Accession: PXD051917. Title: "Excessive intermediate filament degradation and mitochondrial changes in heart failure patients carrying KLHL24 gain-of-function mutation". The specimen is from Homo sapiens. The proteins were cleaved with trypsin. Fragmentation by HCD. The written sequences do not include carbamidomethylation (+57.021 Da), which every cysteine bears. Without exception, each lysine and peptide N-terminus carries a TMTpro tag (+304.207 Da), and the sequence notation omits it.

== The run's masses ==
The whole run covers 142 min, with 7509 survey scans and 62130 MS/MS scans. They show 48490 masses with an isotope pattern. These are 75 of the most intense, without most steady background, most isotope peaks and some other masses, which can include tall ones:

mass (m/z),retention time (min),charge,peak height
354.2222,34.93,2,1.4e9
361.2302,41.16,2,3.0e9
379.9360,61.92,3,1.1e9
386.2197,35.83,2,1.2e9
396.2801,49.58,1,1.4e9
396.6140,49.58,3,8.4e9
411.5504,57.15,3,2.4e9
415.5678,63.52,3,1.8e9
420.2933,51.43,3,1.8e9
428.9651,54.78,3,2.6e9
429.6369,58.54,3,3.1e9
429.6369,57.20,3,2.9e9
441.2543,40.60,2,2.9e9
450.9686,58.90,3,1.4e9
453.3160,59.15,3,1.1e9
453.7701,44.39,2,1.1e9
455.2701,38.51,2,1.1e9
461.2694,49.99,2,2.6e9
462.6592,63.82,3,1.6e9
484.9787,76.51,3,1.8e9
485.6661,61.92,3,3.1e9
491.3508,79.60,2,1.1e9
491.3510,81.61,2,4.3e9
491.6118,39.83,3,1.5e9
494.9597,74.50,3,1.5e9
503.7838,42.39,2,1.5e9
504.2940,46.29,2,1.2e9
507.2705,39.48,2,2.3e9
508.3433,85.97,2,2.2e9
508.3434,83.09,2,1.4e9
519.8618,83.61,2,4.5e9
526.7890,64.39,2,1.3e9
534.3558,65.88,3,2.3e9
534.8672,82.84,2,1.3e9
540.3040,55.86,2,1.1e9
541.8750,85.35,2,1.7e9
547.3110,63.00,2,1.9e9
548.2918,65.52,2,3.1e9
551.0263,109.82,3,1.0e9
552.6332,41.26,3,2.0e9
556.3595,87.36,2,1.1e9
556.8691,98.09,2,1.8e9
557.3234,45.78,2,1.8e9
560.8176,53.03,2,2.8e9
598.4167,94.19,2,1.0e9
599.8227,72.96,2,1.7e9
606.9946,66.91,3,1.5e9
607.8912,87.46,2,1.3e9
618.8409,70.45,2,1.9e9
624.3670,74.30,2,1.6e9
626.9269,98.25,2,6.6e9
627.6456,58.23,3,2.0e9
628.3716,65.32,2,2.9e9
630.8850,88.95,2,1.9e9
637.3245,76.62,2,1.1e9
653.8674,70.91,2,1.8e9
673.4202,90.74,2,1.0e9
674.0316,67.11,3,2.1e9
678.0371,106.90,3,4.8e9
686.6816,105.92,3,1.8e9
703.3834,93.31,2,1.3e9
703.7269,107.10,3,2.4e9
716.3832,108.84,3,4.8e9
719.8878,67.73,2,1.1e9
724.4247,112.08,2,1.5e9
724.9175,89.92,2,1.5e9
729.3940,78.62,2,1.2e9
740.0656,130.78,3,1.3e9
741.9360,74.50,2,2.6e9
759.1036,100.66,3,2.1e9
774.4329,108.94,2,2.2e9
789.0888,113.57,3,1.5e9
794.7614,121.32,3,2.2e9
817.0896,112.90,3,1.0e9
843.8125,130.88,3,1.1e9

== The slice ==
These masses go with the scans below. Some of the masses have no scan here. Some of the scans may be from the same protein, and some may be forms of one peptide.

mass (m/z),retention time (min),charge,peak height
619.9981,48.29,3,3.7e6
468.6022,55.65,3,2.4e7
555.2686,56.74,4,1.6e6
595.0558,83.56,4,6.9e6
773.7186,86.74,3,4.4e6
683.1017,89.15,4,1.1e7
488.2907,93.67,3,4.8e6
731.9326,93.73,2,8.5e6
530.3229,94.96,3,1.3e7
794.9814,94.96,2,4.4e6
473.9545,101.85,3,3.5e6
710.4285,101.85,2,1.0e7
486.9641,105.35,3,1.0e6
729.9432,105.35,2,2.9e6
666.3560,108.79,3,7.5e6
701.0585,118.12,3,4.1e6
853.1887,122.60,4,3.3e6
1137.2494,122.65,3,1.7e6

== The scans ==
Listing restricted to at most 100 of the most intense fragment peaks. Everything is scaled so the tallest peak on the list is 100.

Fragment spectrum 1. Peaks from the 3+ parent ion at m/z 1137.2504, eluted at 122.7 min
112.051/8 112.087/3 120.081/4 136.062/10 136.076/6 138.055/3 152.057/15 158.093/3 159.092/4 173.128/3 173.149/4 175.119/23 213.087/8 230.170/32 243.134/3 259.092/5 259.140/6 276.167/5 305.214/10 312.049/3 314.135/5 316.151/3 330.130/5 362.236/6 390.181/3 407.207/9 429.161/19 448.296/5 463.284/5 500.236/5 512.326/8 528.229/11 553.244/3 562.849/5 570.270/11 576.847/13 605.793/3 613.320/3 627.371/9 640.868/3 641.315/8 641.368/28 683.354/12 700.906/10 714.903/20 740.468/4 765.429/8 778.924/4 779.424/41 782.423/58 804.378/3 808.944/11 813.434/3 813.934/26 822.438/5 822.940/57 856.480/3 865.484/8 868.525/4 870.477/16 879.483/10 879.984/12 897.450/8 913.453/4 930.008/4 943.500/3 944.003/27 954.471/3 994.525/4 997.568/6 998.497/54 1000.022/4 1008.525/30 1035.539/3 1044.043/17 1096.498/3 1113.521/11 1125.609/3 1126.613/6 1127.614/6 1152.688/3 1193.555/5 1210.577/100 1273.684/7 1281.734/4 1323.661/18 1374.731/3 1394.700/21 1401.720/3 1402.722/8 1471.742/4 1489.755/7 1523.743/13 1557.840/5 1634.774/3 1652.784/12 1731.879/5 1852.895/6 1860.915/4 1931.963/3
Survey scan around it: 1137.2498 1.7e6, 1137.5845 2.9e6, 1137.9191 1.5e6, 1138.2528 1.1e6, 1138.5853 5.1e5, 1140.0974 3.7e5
Putative peptide: GTKQEEFESIEEALPDTDVLYMTR
Confidence: confident
Protein: Multifunctional protein CAD (CAD, P27708)
What each peak is:
  112.09 R-NH3 immonium
  120.08 F immonium
  136.08 Y immonium
  158.09 y1-NH3
  175.12 y1
  213.09 int. PD
  243.13 int. IE
  259.09 int. EE
  259.14 y2-NH3
  276.17 y2
  305.21 tag ion
  314.14 int. PDT
  316.15 int. TDV
  330.13 int. EEA
  362.24 b1
  390.18 y3-NH3
  407.21 y3
  429.16 int. PDTD
  448.30 b3(2+)
  463.28 b2
  512.33 b4(2+)
  528.23 int. PDTDV
  553.24 y4-NH3
  570.27 y4
  576.85 b5(2+)
  605.79 y10(2+)
  641.32 int. PDTDVL
  641.37 b6(2+)
  683.35 y5
  714.90 b7(2+)
  779.42 b8(2+)
  782.42 y6
  813.93 b9-H2O(2+)
  822.94 b9(2+)
  870.48 b10-H2O(2+)
  879.48 b10(2+)
  879.98 b10(2+) iso1
  897.45 y7
  944.00 b11(2+)
  998.50 y8
  1008.53 b12(2+)
  1035.54 b13-NH3(2+)
  1044.04 b13(2+)
  1096.50 y9-NH3
  1113.52 y9
  1152.69 b5
  1193.56 y10-NH3
  1210.58 y10
  1281.73 b6
  1323.66 y11
  1394.70 y12
  1523.74 y13
  1557.84 b8
  1634.77 y14-H2O
  1652.78 y14
  1852.90 y16

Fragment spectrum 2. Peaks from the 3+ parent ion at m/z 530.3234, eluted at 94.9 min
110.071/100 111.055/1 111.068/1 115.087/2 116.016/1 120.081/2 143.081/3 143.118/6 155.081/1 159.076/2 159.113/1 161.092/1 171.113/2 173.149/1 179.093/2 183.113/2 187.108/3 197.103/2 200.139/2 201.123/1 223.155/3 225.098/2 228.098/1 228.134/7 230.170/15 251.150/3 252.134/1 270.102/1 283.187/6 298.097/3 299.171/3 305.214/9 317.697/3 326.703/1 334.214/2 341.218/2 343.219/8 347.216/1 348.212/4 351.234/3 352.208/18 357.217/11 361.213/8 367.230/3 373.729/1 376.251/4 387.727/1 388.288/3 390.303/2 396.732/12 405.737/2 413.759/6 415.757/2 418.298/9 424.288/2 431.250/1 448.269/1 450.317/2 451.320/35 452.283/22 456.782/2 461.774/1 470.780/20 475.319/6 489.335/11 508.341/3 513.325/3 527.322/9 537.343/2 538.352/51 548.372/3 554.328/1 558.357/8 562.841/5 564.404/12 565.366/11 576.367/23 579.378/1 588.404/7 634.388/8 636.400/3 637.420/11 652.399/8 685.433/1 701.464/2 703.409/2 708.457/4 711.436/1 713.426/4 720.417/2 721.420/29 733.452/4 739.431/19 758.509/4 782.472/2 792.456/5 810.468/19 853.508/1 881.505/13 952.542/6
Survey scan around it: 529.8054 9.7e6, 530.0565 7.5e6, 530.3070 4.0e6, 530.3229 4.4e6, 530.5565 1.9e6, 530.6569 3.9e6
Putative peptide: FLSSAAAVSK
Confidence: confident
Protein: Multifunctional protein CAD (CAD, P27708)
What each peak is:
  120.08 F immonium
  305.21 tag ion
  424.29 a1
  451.32 y1
  452.28 b1
  538.35 y2
  565.37 b2
  634.39 b3-H2O
  637.42 y3
  652.40 b3
  708.46 y4
  711.44 a4
  721.42 b4-H2O
  739.43 b4
  782.47 a5
  792.46 b5-H2O
  810.47 b5
  853.51 a6
  881.51 b6
  952.54 b7
Probable second peptide in the scan: AVLLGPPGAGK (3+, m/z 530.01): b2 475.32, y2 508.34, y3 579.38, b3 588.40, y4 636.40, y5 733.45, b5 758.51

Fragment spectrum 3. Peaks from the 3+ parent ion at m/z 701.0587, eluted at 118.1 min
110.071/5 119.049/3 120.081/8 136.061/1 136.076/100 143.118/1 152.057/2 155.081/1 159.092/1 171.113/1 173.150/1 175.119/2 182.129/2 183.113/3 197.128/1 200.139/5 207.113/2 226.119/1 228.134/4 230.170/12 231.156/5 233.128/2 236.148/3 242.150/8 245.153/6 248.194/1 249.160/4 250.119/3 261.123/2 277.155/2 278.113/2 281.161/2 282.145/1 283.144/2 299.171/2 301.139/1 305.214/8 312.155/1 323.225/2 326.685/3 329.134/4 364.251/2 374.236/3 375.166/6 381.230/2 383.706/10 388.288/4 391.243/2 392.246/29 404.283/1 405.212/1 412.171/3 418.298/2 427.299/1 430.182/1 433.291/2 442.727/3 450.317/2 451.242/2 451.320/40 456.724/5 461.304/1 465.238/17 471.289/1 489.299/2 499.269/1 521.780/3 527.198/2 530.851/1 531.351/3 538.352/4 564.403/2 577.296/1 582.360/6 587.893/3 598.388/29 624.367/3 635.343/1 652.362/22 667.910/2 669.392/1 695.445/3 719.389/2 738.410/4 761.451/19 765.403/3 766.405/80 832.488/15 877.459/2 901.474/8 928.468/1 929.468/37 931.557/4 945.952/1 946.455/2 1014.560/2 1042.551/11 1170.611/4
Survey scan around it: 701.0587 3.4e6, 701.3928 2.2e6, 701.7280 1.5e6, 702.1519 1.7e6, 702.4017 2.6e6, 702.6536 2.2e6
Putative peptide: SPYNYLQVAYFK
Confidence: confident
Protein: Prolyl 3-hydroxylase 1 (P3H1, Q32P28)
What each peak is:
  120.08 F immonium
  136.08 Y immonium
  143.12 int. VA-CO
  171.11 int. VA
  200.14 int. QV-CO
  228.13 int. QV
  233.13 int. PY-CO
  242.15 int. LQ
  249.16 int. YL-CO
  250.12 int. YN-CO
  261.12 int. PY
  277.16 int. YL
  278.11 int. YN
  299.17 int. QVA
  305.21 tag ion
  364.25 a1
  375.17 int. PYN
  381.23 y3(2+)
  392.25 b1
  405.21 int. YLQ
  451.32 y1
  461.30 a2
  471.29 b2-H2O
  489.30 b2
  598.39 y2
  624.37 a3
  652.36 b3
  738.41 a4
  761.45 y3
  766.41 b4
  832.49 y4
  901.47 a5
  929.47 b5
  931.56 y5
  1014.56 a6
  1042.55 b6
  1170.61 b7

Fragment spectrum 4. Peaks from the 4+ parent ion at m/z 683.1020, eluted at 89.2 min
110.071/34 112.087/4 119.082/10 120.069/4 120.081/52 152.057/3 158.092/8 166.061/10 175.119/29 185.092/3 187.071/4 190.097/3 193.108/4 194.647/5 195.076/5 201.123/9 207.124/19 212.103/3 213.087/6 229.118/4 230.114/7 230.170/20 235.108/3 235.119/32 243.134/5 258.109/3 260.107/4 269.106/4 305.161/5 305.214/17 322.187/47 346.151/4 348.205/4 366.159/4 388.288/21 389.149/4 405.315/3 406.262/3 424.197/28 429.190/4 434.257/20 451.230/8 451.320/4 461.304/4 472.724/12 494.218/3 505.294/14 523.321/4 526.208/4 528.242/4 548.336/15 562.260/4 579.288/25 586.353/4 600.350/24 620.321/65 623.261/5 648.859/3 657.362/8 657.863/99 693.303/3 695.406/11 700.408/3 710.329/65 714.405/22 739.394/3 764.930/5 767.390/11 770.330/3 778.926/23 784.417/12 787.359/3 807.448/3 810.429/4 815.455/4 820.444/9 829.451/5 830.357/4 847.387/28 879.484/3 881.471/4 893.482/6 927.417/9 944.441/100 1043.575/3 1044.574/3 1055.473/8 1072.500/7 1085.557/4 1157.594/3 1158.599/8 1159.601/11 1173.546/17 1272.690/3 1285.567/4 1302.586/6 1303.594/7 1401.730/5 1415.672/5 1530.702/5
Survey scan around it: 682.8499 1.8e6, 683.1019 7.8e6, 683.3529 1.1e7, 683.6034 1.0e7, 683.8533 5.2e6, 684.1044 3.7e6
Putative peptide: EADFKDLETQPHMQEFR
Confidence: confident
Protein: Prolyl 3-hydroxylase 1 (P3H1, Q32P28)
What each peak is:
  110.07 H immonium
  112.09 R-NH3 immonium
  120.08 F immonium
  158.09 y1-NH3
  175.12 y1
  187.07 int. AD
  201.12 int. DL-CO
  207.12 int. PH-CO
  212.10 int. TQ-H2O
  229.12 int. DL
  230.11 int. TQ
  235.12 int. PH
  243.13 int. LE
  258.11 int. QE
  260.11 int. MQ
  269.11 int. HM
  305.16 y2-NH3
  305.21 tag ion
  322.19 y2
  366.16 int. PHM
  389.15 int. MQE
  406.26 a1
  424.20 y6(2+)
  434.26 b1
  451.23 y3
  472.72 y7(2+)
  494.22 int. QPHM
  505.29 b2
  526.21 int. HMQE
  528.24 y8-NH3(2+)
  548.34 int. KD
  562.26 y4-NH3
  579.29 y4
  600.35 b5(2+)
  620.32 b3
  623.26 int. PHMQE
  648.86 b6-H2O(2+)
  657.86 b6(2+)
  693.30 y5-NH3
  695.41 int. DFK
  710.33 y5
  714.41 b7(2+)
  739.39 a4
  767.39 b4
  770.33 int. PHMQEF
  778.93 b8(2+)
  810.43 int. DFKD
  820.44 b9-H2O(2+)
  829.45 b9(2+)
  830.36 y6-NH3
  847.39 y6
  893.48 b10(2+)
  927.42 y7-NH3
  944.44 y7
  1055.47 y8-NH3
  1072.50 y8
  1173.55 y9
  1285.57 y10-NH3
  1302.59 y10
  1303.59 y10 iso1
  1415.67 y11
  1530.70 y12

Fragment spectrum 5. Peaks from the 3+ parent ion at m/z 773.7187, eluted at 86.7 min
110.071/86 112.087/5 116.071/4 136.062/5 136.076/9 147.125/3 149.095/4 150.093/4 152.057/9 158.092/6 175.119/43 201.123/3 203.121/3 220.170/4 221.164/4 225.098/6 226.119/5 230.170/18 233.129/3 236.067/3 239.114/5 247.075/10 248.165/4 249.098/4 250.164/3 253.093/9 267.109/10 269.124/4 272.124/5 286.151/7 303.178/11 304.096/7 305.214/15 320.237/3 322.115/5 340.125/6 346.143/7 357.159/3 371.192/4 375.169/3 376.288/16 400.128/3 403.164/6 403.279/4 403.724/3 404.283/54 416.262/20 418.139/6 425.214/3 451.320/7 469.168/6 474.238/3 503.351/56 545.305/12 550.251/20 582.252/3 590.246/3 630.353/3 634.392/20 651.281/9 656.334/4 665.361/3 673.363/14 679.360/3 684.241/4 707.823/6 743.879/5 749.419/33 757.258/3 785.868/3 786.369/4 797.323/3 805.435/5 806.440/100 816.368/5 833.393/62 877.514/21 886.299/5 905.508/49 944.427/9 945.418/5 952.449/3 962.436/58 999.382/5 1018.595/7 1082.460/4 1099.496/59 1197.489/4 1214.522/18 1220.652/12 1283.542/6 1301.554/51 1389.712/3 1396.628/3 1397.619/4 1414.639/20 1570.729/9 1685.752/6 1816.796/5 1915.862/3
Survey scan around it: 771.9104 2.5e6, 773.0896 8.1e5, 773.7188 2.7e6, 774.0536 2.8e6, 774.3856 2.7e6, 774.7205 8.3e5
Putative peptide: VVMDGVISDHECQELQR
Confidence: confident
Protein: Prolyl 3-hydroxylase 1 (P3H1, Q32P28)
What each peak is:
  110.07 H immonium
  112.09 R-NH3 immonium
  158.09 y1-NH3
  175.12 y1
  201.12 int. IS
  225.10 int. DH-CO
  239.11 int. HE-CO
  247.08 int. MD
  249.10 int. HE-H2O
  253.09 int. DH
  267.11 int. HE
  272.12 int. DGV
  286.15 y2-NH3
  303.18 y2
  304.10 int. MDG
  305.21 tag ion
  322.12 int. SDH-H2O
  340.13 int. SDH
  346.14 int. VMD
  371.19 int. QEL
  376.29 a1
  400.13 int. ECQ-H2O
  403.16 int. VMDG
  404.28 b1
  416.26 y3
  418.14 int. ECQ
  469.17 int. SDHE
  503.35 b2
  545.31 y4
  550.25 y8(2+)
  634.39 b3
  651.28 y10(2+)
  656.33 y5-NH3
  673.36 y5
  679.36 b10(2+)
  707.82 y11(2+)
  743.88 b11(2+)
  749.42 b4
  785.87 y13(2+)
  786.37 y13(2+) iso1
  806.44 b5
  816.37 y6-NH3
  833.39 y6
  877.51 a6
  905.51 b6
  944.43 y7-H2O
  945.42 y7-NH3
  952.45 b14(2+)
  962.44 y7
  1018.60 b7
  1082.46 y8-NH3
  1099.50 y8
  1197.49 y9-NH3
  1214.52 y9
  1220.65 b9
  1283.54 y10-H2O
  1301.55 y10
  1396.63 y11-H2O
  1397.62 y11-NH3
  1414.64 y11
  1570.73 y13
  1685.75 y14
  1816.80 y15
  1915.86 y16

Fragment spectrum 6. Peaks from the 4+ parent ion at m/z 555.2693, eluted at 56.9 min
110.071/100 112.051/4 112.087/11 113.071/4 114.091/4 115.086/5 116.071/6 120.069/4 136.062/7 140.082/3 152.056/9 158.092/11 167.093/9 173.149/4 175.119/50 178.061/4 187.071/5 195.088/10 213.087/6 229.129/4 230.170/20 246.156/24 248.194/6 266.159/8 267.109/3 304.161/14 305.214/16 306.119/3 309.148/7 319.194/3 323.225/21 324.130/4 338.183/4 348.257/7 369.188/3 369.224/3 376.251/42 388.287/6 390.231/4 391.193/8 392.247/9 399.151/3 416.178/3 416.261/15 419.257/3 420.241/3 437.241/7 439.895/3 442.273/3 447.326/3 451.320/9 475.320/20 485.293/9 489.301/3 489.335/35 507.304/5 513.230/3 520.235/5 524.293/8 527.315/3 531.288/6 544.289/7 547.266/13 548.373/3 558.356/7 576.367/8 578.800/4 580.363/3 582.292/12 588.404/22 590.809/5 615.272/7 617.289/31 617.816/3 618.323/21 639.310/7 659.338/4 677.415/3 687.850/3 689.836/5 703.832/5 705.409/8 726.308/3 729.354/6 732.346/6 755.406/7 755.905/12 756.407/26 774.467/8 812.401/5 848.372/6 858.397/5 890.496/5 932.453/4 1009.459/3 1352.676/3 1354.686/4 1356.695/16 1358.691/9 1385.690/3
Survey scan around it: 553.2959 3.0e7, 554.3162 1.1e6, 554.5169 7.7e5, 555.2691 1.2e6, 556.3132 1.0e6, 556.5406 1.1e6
Putative peptide: WRDTANDNEGHSDGLAR
Confidence: confident
Protein: E3 ubiquitin-protein ligase Praja-1 (PJA1, Q8NG27)
What each peak is:
  110.07 H immonium
  112.09 R-NH3 immonium
  158.09 y1-NH3
  175.12 y1
  229.13 y2-NH3
  246.16 y2
  305.21 tag ion
  306.12 int. EGH-H2O
  324.13 int. EGH
  369.19 y7-H2O(2+)
  416.26 y4
  531.29 y5
  582.29 b7(2+)
  618.32 y6
  639.31 b8(2+)
  703.83 b9(2+)
  732.35 b10(2+)
  812.40 y8

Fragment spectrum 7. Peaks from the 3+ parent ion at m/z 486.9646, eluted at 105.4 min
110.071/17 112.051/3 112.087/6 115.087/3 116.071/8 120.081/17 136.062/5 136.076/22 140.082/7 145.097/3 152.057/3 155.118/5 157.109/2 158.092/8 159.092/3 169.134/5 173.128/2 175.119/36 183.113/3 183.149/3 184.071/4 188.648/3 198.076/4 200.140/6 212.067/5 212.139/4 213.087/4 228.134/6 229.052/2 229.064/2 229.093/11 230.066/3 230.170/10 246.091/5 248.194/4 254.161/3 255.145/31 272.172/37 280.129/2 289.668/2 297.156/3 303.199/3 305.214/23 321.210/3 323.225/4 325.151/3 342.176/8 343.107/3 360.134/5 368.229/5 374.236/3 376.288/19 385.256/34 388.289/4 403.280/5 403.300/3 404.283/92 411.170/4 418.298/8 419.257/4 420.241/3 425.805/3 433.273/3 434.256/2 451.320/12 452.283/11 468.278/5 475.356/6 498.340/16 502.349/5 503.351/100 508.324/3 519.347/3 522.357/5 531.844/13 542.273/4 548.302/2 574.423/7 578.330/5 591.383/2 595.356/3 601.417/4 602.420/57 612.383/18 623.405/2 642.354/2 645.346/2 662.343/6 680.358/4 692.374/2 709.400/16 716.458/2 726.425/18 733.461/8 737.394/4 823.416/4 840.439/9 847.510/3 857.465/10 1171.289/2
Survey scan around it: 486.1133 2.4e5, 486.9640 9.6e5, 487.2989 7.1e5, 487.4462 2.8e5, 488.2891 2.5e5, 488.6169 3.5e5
Putative peptide: VVVMNNILPR
Confidence: confident
Protein: Phosphatidylinositol 4-phosphate 5-kinase type-1 gamma (PIP5K1C, O60331)
What each peak is:
  112.09 R-NH3 immonium
  157.11 y1-H2O
  158.09 y1-NH3
  175.12 y1
  200.14 int. NI-CO
  228.13 int. NI
  229.09 int. NN
  246.09 int. MN
  254.16 y2-H2O
  255.15 y2-NH3
  272.17 y2
  305.21 tag ion
  342.18 int. NNI
  360.13 int. MNN
  368.23 y3-NH3
  376.29 a1
  385.26 y3
  404.28 b1
  475.36 a2
  498.34 y4
  503.35 b2
  574.42 a3
  595.36 y5-NH3
  602.42 b3
  612.38 y5
  709.40 y6-NH3
  726.43 y6
  733.46 b4
  840.44 y7-NH3
  847.51 b5
  857.47 y7

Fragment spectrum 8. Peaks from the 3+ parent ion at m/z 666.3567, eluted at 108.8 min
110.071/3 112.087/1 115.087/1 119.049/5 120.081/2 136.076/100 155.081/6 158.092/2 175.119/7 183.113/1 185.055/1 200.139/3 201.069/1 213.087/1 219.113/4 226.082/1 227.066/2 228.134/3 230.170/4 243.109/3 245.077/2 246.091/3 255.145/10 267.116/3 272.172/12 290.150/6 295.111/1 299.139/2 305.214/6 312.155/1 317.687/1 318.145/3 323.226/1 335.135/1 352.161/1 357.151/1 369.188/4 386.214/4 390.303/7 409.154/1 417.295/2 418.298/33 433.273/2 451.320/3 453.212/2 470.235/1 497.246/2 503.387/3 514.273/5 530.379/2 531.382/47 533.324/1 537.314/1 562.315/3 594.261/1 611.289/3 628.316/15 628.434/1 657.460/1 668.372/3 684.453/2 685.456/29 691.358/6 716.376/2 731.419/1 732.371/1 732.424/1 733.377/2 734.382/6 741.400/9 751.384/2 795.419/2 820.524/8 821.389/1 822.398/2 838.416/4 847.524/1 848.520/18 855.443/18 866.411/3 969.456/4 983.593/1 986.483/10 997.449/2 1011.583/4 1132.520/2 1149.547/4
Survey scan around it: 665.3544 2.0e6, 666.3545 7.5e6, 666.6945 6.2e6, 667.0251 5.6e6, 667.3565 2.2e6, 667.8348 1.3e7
Putative peptide: LLPGYYMNLNQNPR
Confidence: confident
Protein: Phosphatidylinositol 4-phosphate 5-kinase type-1 gamma (PIP5K1C, O60331) (or a close relative)
What each peak is:
  112.09 R-NH3 immonium
  136.08 Y immonium
  155.08 int. PG
  158.09 y1-NH3
  175.12 y1
  200.14 int. NL-CO
  228.13 int. NL
  243.11 int. NQ
  246.09 int. MN
  255.15 y2-NH3
  267.12 int. YM-CO
  272.17 y2
  295.11 int. YM
  305.21 tag ion
  318.15 int. PGY
  357.15 int. NQN
  369.19 y3-NH3
  386.21 y3
  390.30 a1
  409.15 int. YMN
  418.30 b1
  470.24 int. NLNQ
  497.25 y4-NH3
  503.39 a2
  514.27 y4
  531.38 b2
  611.29 y5-NH3
  628.32 y5
  628.43 b3
  657.46 a4
  685.46 b4
  741.40 y6
  820.52 a5
  838.42 y7-NH3
  848.52 b5
  855.44 y7
  969.46 y8-NH3
  983.59 a6
  986.48 y8
  1011.58 b6
  1132.52 y9-NH3
  1149.55 y9

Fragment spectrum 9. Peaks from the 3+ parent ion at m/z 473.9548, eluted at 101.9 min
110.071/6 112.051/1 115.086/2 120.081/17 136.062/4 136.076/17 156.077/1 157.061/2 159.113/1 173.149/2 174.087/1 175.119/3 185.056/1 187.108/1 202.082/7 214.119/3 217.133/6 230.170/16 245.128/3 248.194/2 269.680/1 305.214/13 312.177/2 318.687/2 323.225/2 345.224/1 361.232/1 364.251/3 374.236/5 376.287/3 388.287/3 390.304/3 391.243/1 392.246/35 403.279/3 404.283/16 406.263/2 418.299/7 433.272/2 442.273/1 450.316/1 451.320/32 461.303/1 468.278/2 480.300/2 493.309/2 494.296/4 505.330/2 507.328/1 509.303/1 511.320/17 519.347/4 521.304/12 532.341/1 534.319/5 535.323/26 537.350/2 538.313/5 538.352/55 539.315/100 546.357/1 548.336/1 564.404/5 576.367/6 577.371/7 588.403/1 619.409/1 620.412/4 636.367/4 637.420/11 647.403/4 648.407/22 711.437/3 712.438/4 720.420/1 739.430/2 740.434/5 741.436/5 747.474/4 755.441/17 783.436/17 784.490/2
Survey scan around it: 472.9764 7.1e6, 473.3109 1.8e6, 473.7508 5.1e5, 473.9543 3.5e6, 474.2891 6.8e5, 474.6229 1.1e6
Putative peptide: SFPFVSK
Confidence: confident
Protein: Multifunctional protein CAD (CAD, P27708) (or a close relative)
What each peak is:
  120.08 F immonium
  159.11 int. VS-CO
  187.11 int. VS
  217.13 int. FP-CO
  245.13 int. FP
  269.68 y2(2+)
  305.21 tag ion
  364.25 a1
  392.25 b1
  451.32 y1
  468.28 prec-NH3(3+)
  511.32 a2
  521.30 b2-H2O
  538.35 y2
  539.32 b2
  619.41 y3-H2O
  636.37 b3
  637.42 y3
  755.44 a4
  783.44 b4
  784.49 y4

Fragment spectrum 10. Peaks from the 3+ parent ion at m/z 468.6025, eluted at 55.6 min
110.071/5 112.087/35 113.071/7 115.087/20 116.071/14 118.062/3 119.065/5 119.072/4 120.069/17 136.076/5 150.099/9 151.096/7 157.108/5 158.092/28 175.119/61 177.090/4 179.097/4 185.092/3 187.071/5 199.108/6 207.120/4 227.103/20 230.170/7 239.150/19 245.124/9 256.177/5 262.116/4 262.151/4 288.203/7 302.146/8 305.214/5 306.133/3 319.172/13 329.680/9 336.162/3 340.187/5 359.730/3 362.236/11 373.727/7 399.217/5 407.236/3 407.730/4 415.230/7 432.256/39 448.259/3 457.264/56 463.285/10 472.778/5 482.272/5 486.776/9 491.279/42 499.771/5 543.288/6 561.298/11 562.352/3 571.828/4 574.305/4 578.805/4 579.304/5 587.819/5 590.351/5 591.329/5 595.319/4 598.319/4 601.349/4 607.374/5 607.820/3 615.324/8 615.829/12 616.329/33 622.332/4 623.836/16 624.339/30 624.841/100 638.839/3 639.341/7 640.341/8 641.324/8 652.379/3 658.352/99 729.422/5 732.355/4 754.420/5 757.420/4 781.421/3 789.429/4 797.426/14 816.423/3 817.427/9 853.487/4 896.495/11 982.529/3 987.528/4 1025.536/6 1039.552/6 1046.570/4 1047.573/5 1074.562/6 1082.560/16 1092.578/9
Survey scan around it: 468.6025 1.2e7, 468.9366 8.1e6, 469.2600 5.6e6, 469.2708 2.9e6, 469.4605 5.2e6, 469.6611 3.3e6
Putative peptide: GEVRPELGSR
Confidence: confident
Protein: Multifunctional protein CAD (CAD, P27708)
What each peak is:
  112.09 R-NH3 immonium
  157.11 y1-H2O
  158.09 y1-NH3
  175.12 y1
  199.11 int. PE-CO
  227.10 int. PE
  245.12 y2-NH3
  256.18 int. VR
  262.15 y2
  302.15 y3-NH3
  305.21 tag ion
  319.17 y3
  329.68 y6(2+)
  340.19 int. PEL
  362.24 b1
  373.73 b4(2+)
  399.22 y7-NH3(2+)
  407.73 y7(2+)
  415.23 y4-NH3
  432.26 y4
  448.26 y8-H2O(2+)
  457.26 y8(2+)
  463.29 a2
  482.27 int. EVRP
  486.78 b6(2+)
  491.28 b2
  543.29 y5-H2O
  561.30 y5
  562.35 a3
  571.83 b8(2+)
  590.35 b3
  640.34 y6-H2O
  641.32 y6-NH3
  658.35 y6
  729.42 b4-NH3
  797.43 y7-NH3
  896.50 y8-NH3
  1025.54 y9-NH3

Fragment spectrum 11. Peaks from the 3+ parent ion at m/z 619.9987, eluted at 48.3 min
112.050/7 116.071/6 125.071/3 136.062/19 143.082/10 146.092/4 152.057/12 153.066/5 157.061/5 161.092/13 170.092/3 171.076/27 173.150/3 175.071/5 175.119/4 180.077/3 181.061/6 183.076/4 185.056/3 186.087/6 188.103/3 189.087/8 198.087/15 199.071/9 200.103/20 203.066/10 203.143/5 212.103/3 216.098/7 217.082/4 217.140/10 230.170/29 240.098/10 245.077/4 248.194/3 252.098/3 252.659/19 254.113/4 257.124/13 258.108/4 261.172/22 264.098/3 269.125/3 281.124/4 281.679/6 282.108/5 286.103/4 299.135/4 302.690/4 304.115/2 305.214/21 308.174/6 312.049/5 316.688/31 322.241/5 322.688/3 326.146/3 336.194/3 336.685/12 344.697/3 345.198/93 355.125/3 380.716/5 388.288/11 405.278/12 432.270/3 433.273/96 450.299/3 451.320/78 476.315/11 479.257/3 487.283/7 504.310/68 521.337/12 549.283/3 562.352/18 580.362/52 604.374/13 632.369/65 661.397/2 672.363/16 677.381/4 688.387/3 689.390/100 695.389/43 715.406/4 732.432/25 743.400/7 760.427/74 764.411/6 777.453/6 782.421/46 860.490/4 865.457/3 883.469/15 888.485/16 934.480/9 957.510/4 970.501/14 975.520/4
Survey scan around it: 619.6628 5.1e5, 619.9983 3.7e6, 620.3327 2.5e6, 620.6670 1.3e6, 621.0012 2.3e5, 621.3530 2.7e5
Putative peptide: QAQGAQSTSDEK
Confidence: confident
Protein: Phosphatidylinositol 4-phosphate 5-kinase type-1 gamma (PIP5K1C, O60331)
What each peak is:
  161.09 int. ST-CO
  171.08 int. ST-H2O
  175.07 int. SD-CO
  185.06 int. SD-H2O
  186.09 int. QG
  188.10 int. QS-CO
  189.09 int. ST
  198.09 int. QS-H2O
  200.10 int. AQ
  203.07 int. SD
  216.10 int. QS
  217.08 int. DE-CO
  245.08 int. DE
  257.12 int. AQG
  281.68 y2-H2O(2+)
  286.10 int. TSD-H2O
  304.12 int. TSD
  305.21 tag ion
  405.28 a1
  433.27 b1
  451.32 y1
  476.32 a2
  487.28 b2-NH3
  504.31 b2
  562.35 y2-H2O
  580.36 y2
  604.37 a3
  632.37 b3
  661.40 a4
  672.36 b4-NH3
  677.38 y3-H2O
  689.39 b4
  695.39 y3
  732.43 a5
  743.40 b5-NH3
  760.43 b5
  764.41 y4-H2O
  782.42 y4
  860.49 a6
  865.46 y5-H2O
  883.47 y5
  888.49 b6
  957.51 b7-H2O
  970.50 y6
  975.52 b7

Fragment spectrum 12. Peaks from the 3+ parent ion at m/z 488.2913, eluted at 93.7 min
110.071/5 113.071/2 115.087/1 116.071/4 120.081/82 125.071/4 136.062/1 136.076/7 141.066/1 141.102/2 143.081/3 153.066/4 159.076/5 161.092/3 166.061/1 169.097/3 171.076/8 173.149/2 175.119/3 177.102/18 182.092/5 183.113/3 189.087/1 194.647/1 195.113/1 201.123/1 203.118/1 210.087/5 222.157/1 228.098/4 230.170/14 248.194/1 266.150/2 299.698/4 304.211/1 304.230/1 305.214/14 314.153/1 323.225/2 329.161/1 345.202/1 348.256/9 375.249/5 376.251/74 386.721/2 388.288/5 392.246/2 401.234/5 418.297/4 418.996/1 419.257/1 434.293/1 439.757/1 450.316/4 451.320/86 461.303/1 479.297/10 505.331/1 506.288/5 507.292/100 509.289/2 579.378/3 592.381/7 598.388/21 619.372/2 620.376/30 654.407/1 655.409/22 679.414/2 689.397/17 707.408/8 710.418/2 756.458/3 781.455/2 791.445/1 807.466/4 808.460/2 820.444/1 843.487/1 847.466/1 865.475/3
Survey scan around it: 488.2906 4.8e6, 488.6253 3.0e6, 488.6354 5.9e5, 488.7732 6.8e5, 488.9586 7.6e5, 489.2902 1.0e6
Putative peptide: AMLSTGFK
Confidence: confident
Protein: Multifunctional protein CAD (CAD, P27708) (or a close relative)
What each peak is:
  120.08 F immonium
  141.07 int. TG-H2O
  159.08 int. TG
  161.09 int. ST-CO
  171.08 int. ST-H2O
  183.11 int. LS-H2O
  189.09 int. ST
  201.12 int. LS
  299.70 y2(2+)
  305.21 tag ion
  348.26 a1
  376.25 b1
  434.29 y1-NH3
  451.32 y1
  479.30 a2
  507.29 b2
  592.38 a3
  598.39 y2
  620.38 b3
  655.41 y3
  679.41 a4
  689.40 b4-H2O
  707.41 b4
  756.46 y4
  808.46 b5
  843.49 y5
  847.47 b6-H2O
  865.48 b6

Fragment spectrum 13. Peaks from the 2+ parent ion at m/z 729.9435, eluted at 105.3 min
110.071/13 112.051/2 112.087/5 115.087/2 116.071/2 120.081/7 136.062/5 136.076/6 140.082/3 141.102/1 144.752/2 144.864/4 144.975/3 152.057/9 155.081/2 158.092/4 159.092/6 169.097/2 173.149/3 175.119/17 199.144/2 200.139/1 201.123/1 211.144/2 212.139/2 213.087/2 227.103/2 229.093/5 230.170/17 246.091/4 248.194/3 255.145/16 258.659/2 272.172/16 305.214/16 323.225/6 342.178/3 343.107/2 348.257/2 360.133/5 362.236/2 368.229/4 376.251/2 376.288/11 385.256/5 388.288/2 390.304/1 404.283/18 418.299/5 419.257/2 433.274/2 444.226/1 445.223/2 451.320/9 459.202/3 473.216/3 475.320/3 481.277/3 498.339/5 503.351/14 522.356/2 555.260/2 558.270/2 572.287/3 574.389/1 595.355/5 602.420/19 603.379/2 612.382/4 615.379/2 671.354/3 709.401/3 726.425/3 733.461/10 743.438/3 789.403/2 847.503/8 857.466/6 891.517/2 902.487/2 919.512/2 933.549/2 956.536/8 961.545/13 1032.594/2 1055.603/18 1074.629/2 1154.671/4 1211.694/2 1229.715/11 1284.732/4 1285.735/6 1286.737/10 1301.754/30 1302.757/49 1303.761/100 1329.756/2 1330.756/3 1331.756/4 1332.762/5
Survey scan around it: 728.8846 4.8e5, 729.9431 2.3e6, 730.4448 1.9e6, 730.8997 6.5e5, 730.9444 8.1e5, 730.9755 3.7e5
Same neutral mass as scan 7, at another charge and at about the same time. The peaks in common include scan 7's b5, y1, y2, y3, y4, y5, y6 and y7.
Putative peptide: VVVMNNILPR
Confidence: confident
Protein: Phosphatidylinositol 4-phosphate 5-kinase type-1 gamma (PIP5K1C, O60331)
What each peak is:
  112.09 R-NH3 immonium
  158.09 y1-NH3
  175.12 y1
  255.15 y2-NH3
  272.17 y2
  305.21 tag ion
  342.18 int. NNI
  360.13 int. MNN
  368.23 y3-NH3
  376.29 a1
  385.26 y3
  404.28 b1
  444.23 int. VVMN
  459.20 int. VMNN
  473.22 int. MNNI
  498.34 y4
  503.35 b2
  595.36 y5-NH3
  602.42 b3
  612.38 y5
  709.40 y6-NH3
  726.43 y6
  733.46 b4
  847.50 b5
  857.47 y7
  933.55 a6
  956.54 y8
  961.55 b6
  1055.60 y9
  1074.63 b7

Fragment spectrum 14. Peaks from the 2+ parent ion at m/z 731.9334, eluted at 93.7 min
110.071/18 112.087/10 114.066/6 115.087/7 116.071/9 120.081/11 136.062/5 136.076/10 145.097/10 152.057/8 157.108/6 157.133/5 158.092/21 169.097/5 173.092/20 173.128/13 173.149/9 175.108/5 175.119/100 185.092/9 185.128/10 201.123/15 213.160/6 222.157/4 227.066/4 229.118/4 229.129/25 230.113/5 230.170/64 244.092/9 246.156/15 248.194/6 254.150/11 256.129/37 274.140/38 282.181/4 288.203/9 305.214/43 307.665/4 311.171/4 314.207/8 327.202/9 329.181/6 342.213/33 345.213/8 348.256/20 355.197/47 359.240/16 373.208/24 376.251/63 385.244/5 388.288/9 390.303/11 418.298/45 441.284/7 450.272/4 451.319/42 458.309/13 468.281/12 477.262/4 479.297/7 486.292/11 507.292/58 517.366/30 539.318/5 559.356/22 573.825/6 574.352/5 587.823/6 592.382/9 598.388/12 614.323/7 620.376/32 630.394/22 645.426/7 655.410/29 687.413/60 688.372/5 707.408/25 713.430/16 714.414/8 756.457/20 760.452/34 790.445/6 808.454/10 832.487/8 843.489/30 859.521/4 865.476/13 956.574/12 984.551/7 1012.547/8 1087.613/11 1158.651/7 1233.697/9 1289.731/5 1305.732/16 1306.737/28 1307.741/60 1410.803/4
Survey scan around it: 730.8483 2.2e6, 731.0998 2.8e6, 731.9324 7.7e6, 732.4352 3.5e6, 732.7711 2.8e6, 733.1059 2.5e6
Same neutral mass as scan 12, at another charge and at about the same time. The peaks in common include scan 12's b4, b5, b6, y1, y2, y3, y4 and y5.
Putative peptide: AMLSTGFK
Confidence: confident
Protein: Multifunctional protein CAD (CAD, P27708) (or a close relative)
What each peak is:
  120.08 F immonium
  305.21 tag ion
  348.26 a1
  376.25 b1
  451.32 y1
  479.30 a2
  507.29 b2
  592.38 a3
  598.39 y2
  620.38 b3
  655.41 y3
  707.41 b4
  756.46 y4
  790.45 b5-H2O
  808.45 b5
  843.49 y5
  865.48 b6
  956.57 y6
  984.55 a7
  1012.55 b7
  1087.61 y7

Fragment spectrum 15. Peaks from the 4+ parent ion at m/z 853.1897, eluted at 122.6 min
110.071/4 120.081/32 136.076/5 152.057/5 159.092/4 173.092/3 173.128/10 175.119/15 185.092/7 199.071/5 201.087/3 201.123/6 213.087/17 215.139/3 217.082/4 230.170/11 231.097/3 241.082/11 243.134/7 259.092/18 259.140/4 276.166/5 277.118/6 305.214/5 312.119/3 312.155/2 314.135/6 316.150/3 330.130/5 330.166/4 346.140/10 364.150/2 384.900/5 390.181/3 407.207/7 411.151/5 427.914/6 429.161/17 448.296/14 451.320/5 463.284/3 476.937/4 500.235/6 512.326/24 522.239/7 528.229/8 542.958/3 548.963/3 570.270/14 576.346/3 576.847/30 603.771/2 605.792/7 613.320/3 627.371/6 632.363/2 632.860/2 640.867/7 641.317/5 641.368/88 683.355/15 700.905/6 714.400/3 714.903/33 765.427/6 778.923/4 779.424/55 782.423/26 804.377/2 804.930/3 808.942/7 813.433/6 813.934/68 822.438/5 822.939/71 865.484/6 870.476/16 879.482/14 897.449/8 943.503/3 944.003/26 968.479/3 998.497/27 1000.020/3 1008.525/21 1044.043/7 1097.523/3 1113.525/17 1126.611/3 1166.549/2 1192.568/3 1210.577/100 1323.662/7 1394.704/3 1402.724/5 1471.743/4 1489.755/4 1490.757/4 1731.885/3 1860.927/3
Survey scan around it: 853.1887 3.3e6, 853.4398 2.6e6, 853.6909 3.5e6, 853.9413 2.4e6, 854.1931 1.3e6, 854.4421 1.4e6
The same neutral mass as scan 1, in a different charge state and at about the same time. Recurring here: that scan's y6, y7, y8, y9, y10, y10(2+), y11 and y12.
Putative peptide: GTKQEEFESIEEALPDTDVLYMTR
Confidence: confident
Protein: Multifunctional protein CAD (CAD, P27708)
What each peak is:
  120.08 F immonium
  136.08 Y immonium
  173.09 int. EA-CO
  173.13 int. SI-CO
  175.12 y1
  185.09 int. PD-CO
  199.07 int. ES-H2O
  201.09 int. EA
  201.12 int. SI
  213.09 int. PD
  215.14 int. IE-CO
  217.08 int. ES
  231.10 int. EE-CO
  241.08 int. EE-H2O
  243.13 int. IE
  259.09 int. EE
  259.14 y2-NH3
  276.17 y2
  277.12 int. EF
  305.21 tag ion
  312.12 int. EEA-H2O
  312.16 int. ESI-H2O
  314.14 int. PDT
  316.15 int. TDV
  330.13 int. EEA
  330.17 int. ESI
  346.14 int. FES-H2O
  364.15 int. FES
  390.18 y3-NH3
  407.21 y3
  429.16 int. PDTD
  448.30 b3(2+)
  463.28 b2
  512.33 b4(2+)
  528.23 int. PDTDV
  570.27 y4
  576.85 b5(2+)
  605.79 y10(2+)
  632.36 b6-H2O(2+)
  632.86 b6-NH3(2+)
  641.32 int. PDTDVL
  641.37 b6(2+)
  683.36 y5
  714.90 b7(2+)
  779.42 b8(2+)
  782.42 y6
  813.93 b9-H2O(2+)
  822.94 b9(2+)
  870.48 b10-H2O(2+)
  879.48 b10(2+)
  897.45 y7
  944.00 b11(2+)
  998.50 y8
  1000.02 b12-NH3(2+)
  1008.53 b12(2+)
  1044.04 b13(2+)
  1113.53 y9
  1192.57 y10-H2O
  1210.58 y10
  1323.66 y11
  1394.70 y12

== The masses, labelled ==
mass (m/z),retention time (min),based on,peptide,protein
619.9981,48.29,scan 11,QAQGAQSTSDEK,PIP5K1C
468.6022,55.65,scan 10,GEVRPELGSR,CAD
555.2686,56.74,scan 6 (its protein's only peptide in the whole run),WRDTANDNEGHSDGLAR,PJA1 (rests on one peptide)
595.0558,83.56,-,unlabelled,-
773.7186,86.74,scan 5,VVMDGVISDHECQELQR,P3H1
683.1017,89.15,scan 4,EADFKDLETQPHMQEFR,P3H1
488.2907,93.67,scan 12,AMLSTGFK,CAD (or a close relative)
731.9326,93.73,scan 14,AMLSTGFK,CAD (or a close relative)
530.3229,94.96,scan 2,FLSSAAAVSK,CAD
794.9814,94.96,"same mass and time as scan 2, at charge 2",FLSSAAAVSK,CAD
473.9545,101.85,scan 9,SFPFVSK,CAD (or a close relative)
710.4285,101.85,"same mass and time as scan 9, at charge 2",SFPFVSK,CAD (or a close relative)
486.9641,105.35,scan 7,VVVMNNILPR,PIP5K1C
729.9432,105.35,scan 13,VVVMNNILPR,PIP5K1C
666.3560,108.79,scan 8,LLPGYYMNLNQNPR,PIP5K1C (or a close relative)
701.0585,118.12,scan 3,SPYNYLQVAYFK,P3H1
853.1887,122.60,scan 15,GTKQEEFESIEEALPDTDVLYMTR,CAD
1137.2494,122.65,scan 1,GTKQEEFESIEEALPDTDVLYMTR,CAD

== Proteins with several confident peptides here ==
- Scans 1, 2, 9, 10, 12, 14 and 15: 5 peptides of Multifunctional protein CAD (CAD, P27708). These scans cover residues 1110-1119, 1222-1228, 1302-1309, 1658-1667 and 2123-2146 of its 2225 residues. 2 of the peptides could also come from a close relative.
- Scans 3, 4 and 5: 3 peptides of Prolyl 3-hydroxylase 1 (P3H1, Q32P28). These scans cover residues 144-155, 194-210 and 472-488 of its 736 residues.
- Scans 7, 8, 11 and 13: 3 peptides of Phosphatidylinositol 4-phosphate 5-kinase type-1 gamma (PIP5K1C, O60331). These scans cover residues 201-214, 235-244 and 334-345 of its 668 residues. 1 of the peptides could also come from a close relative.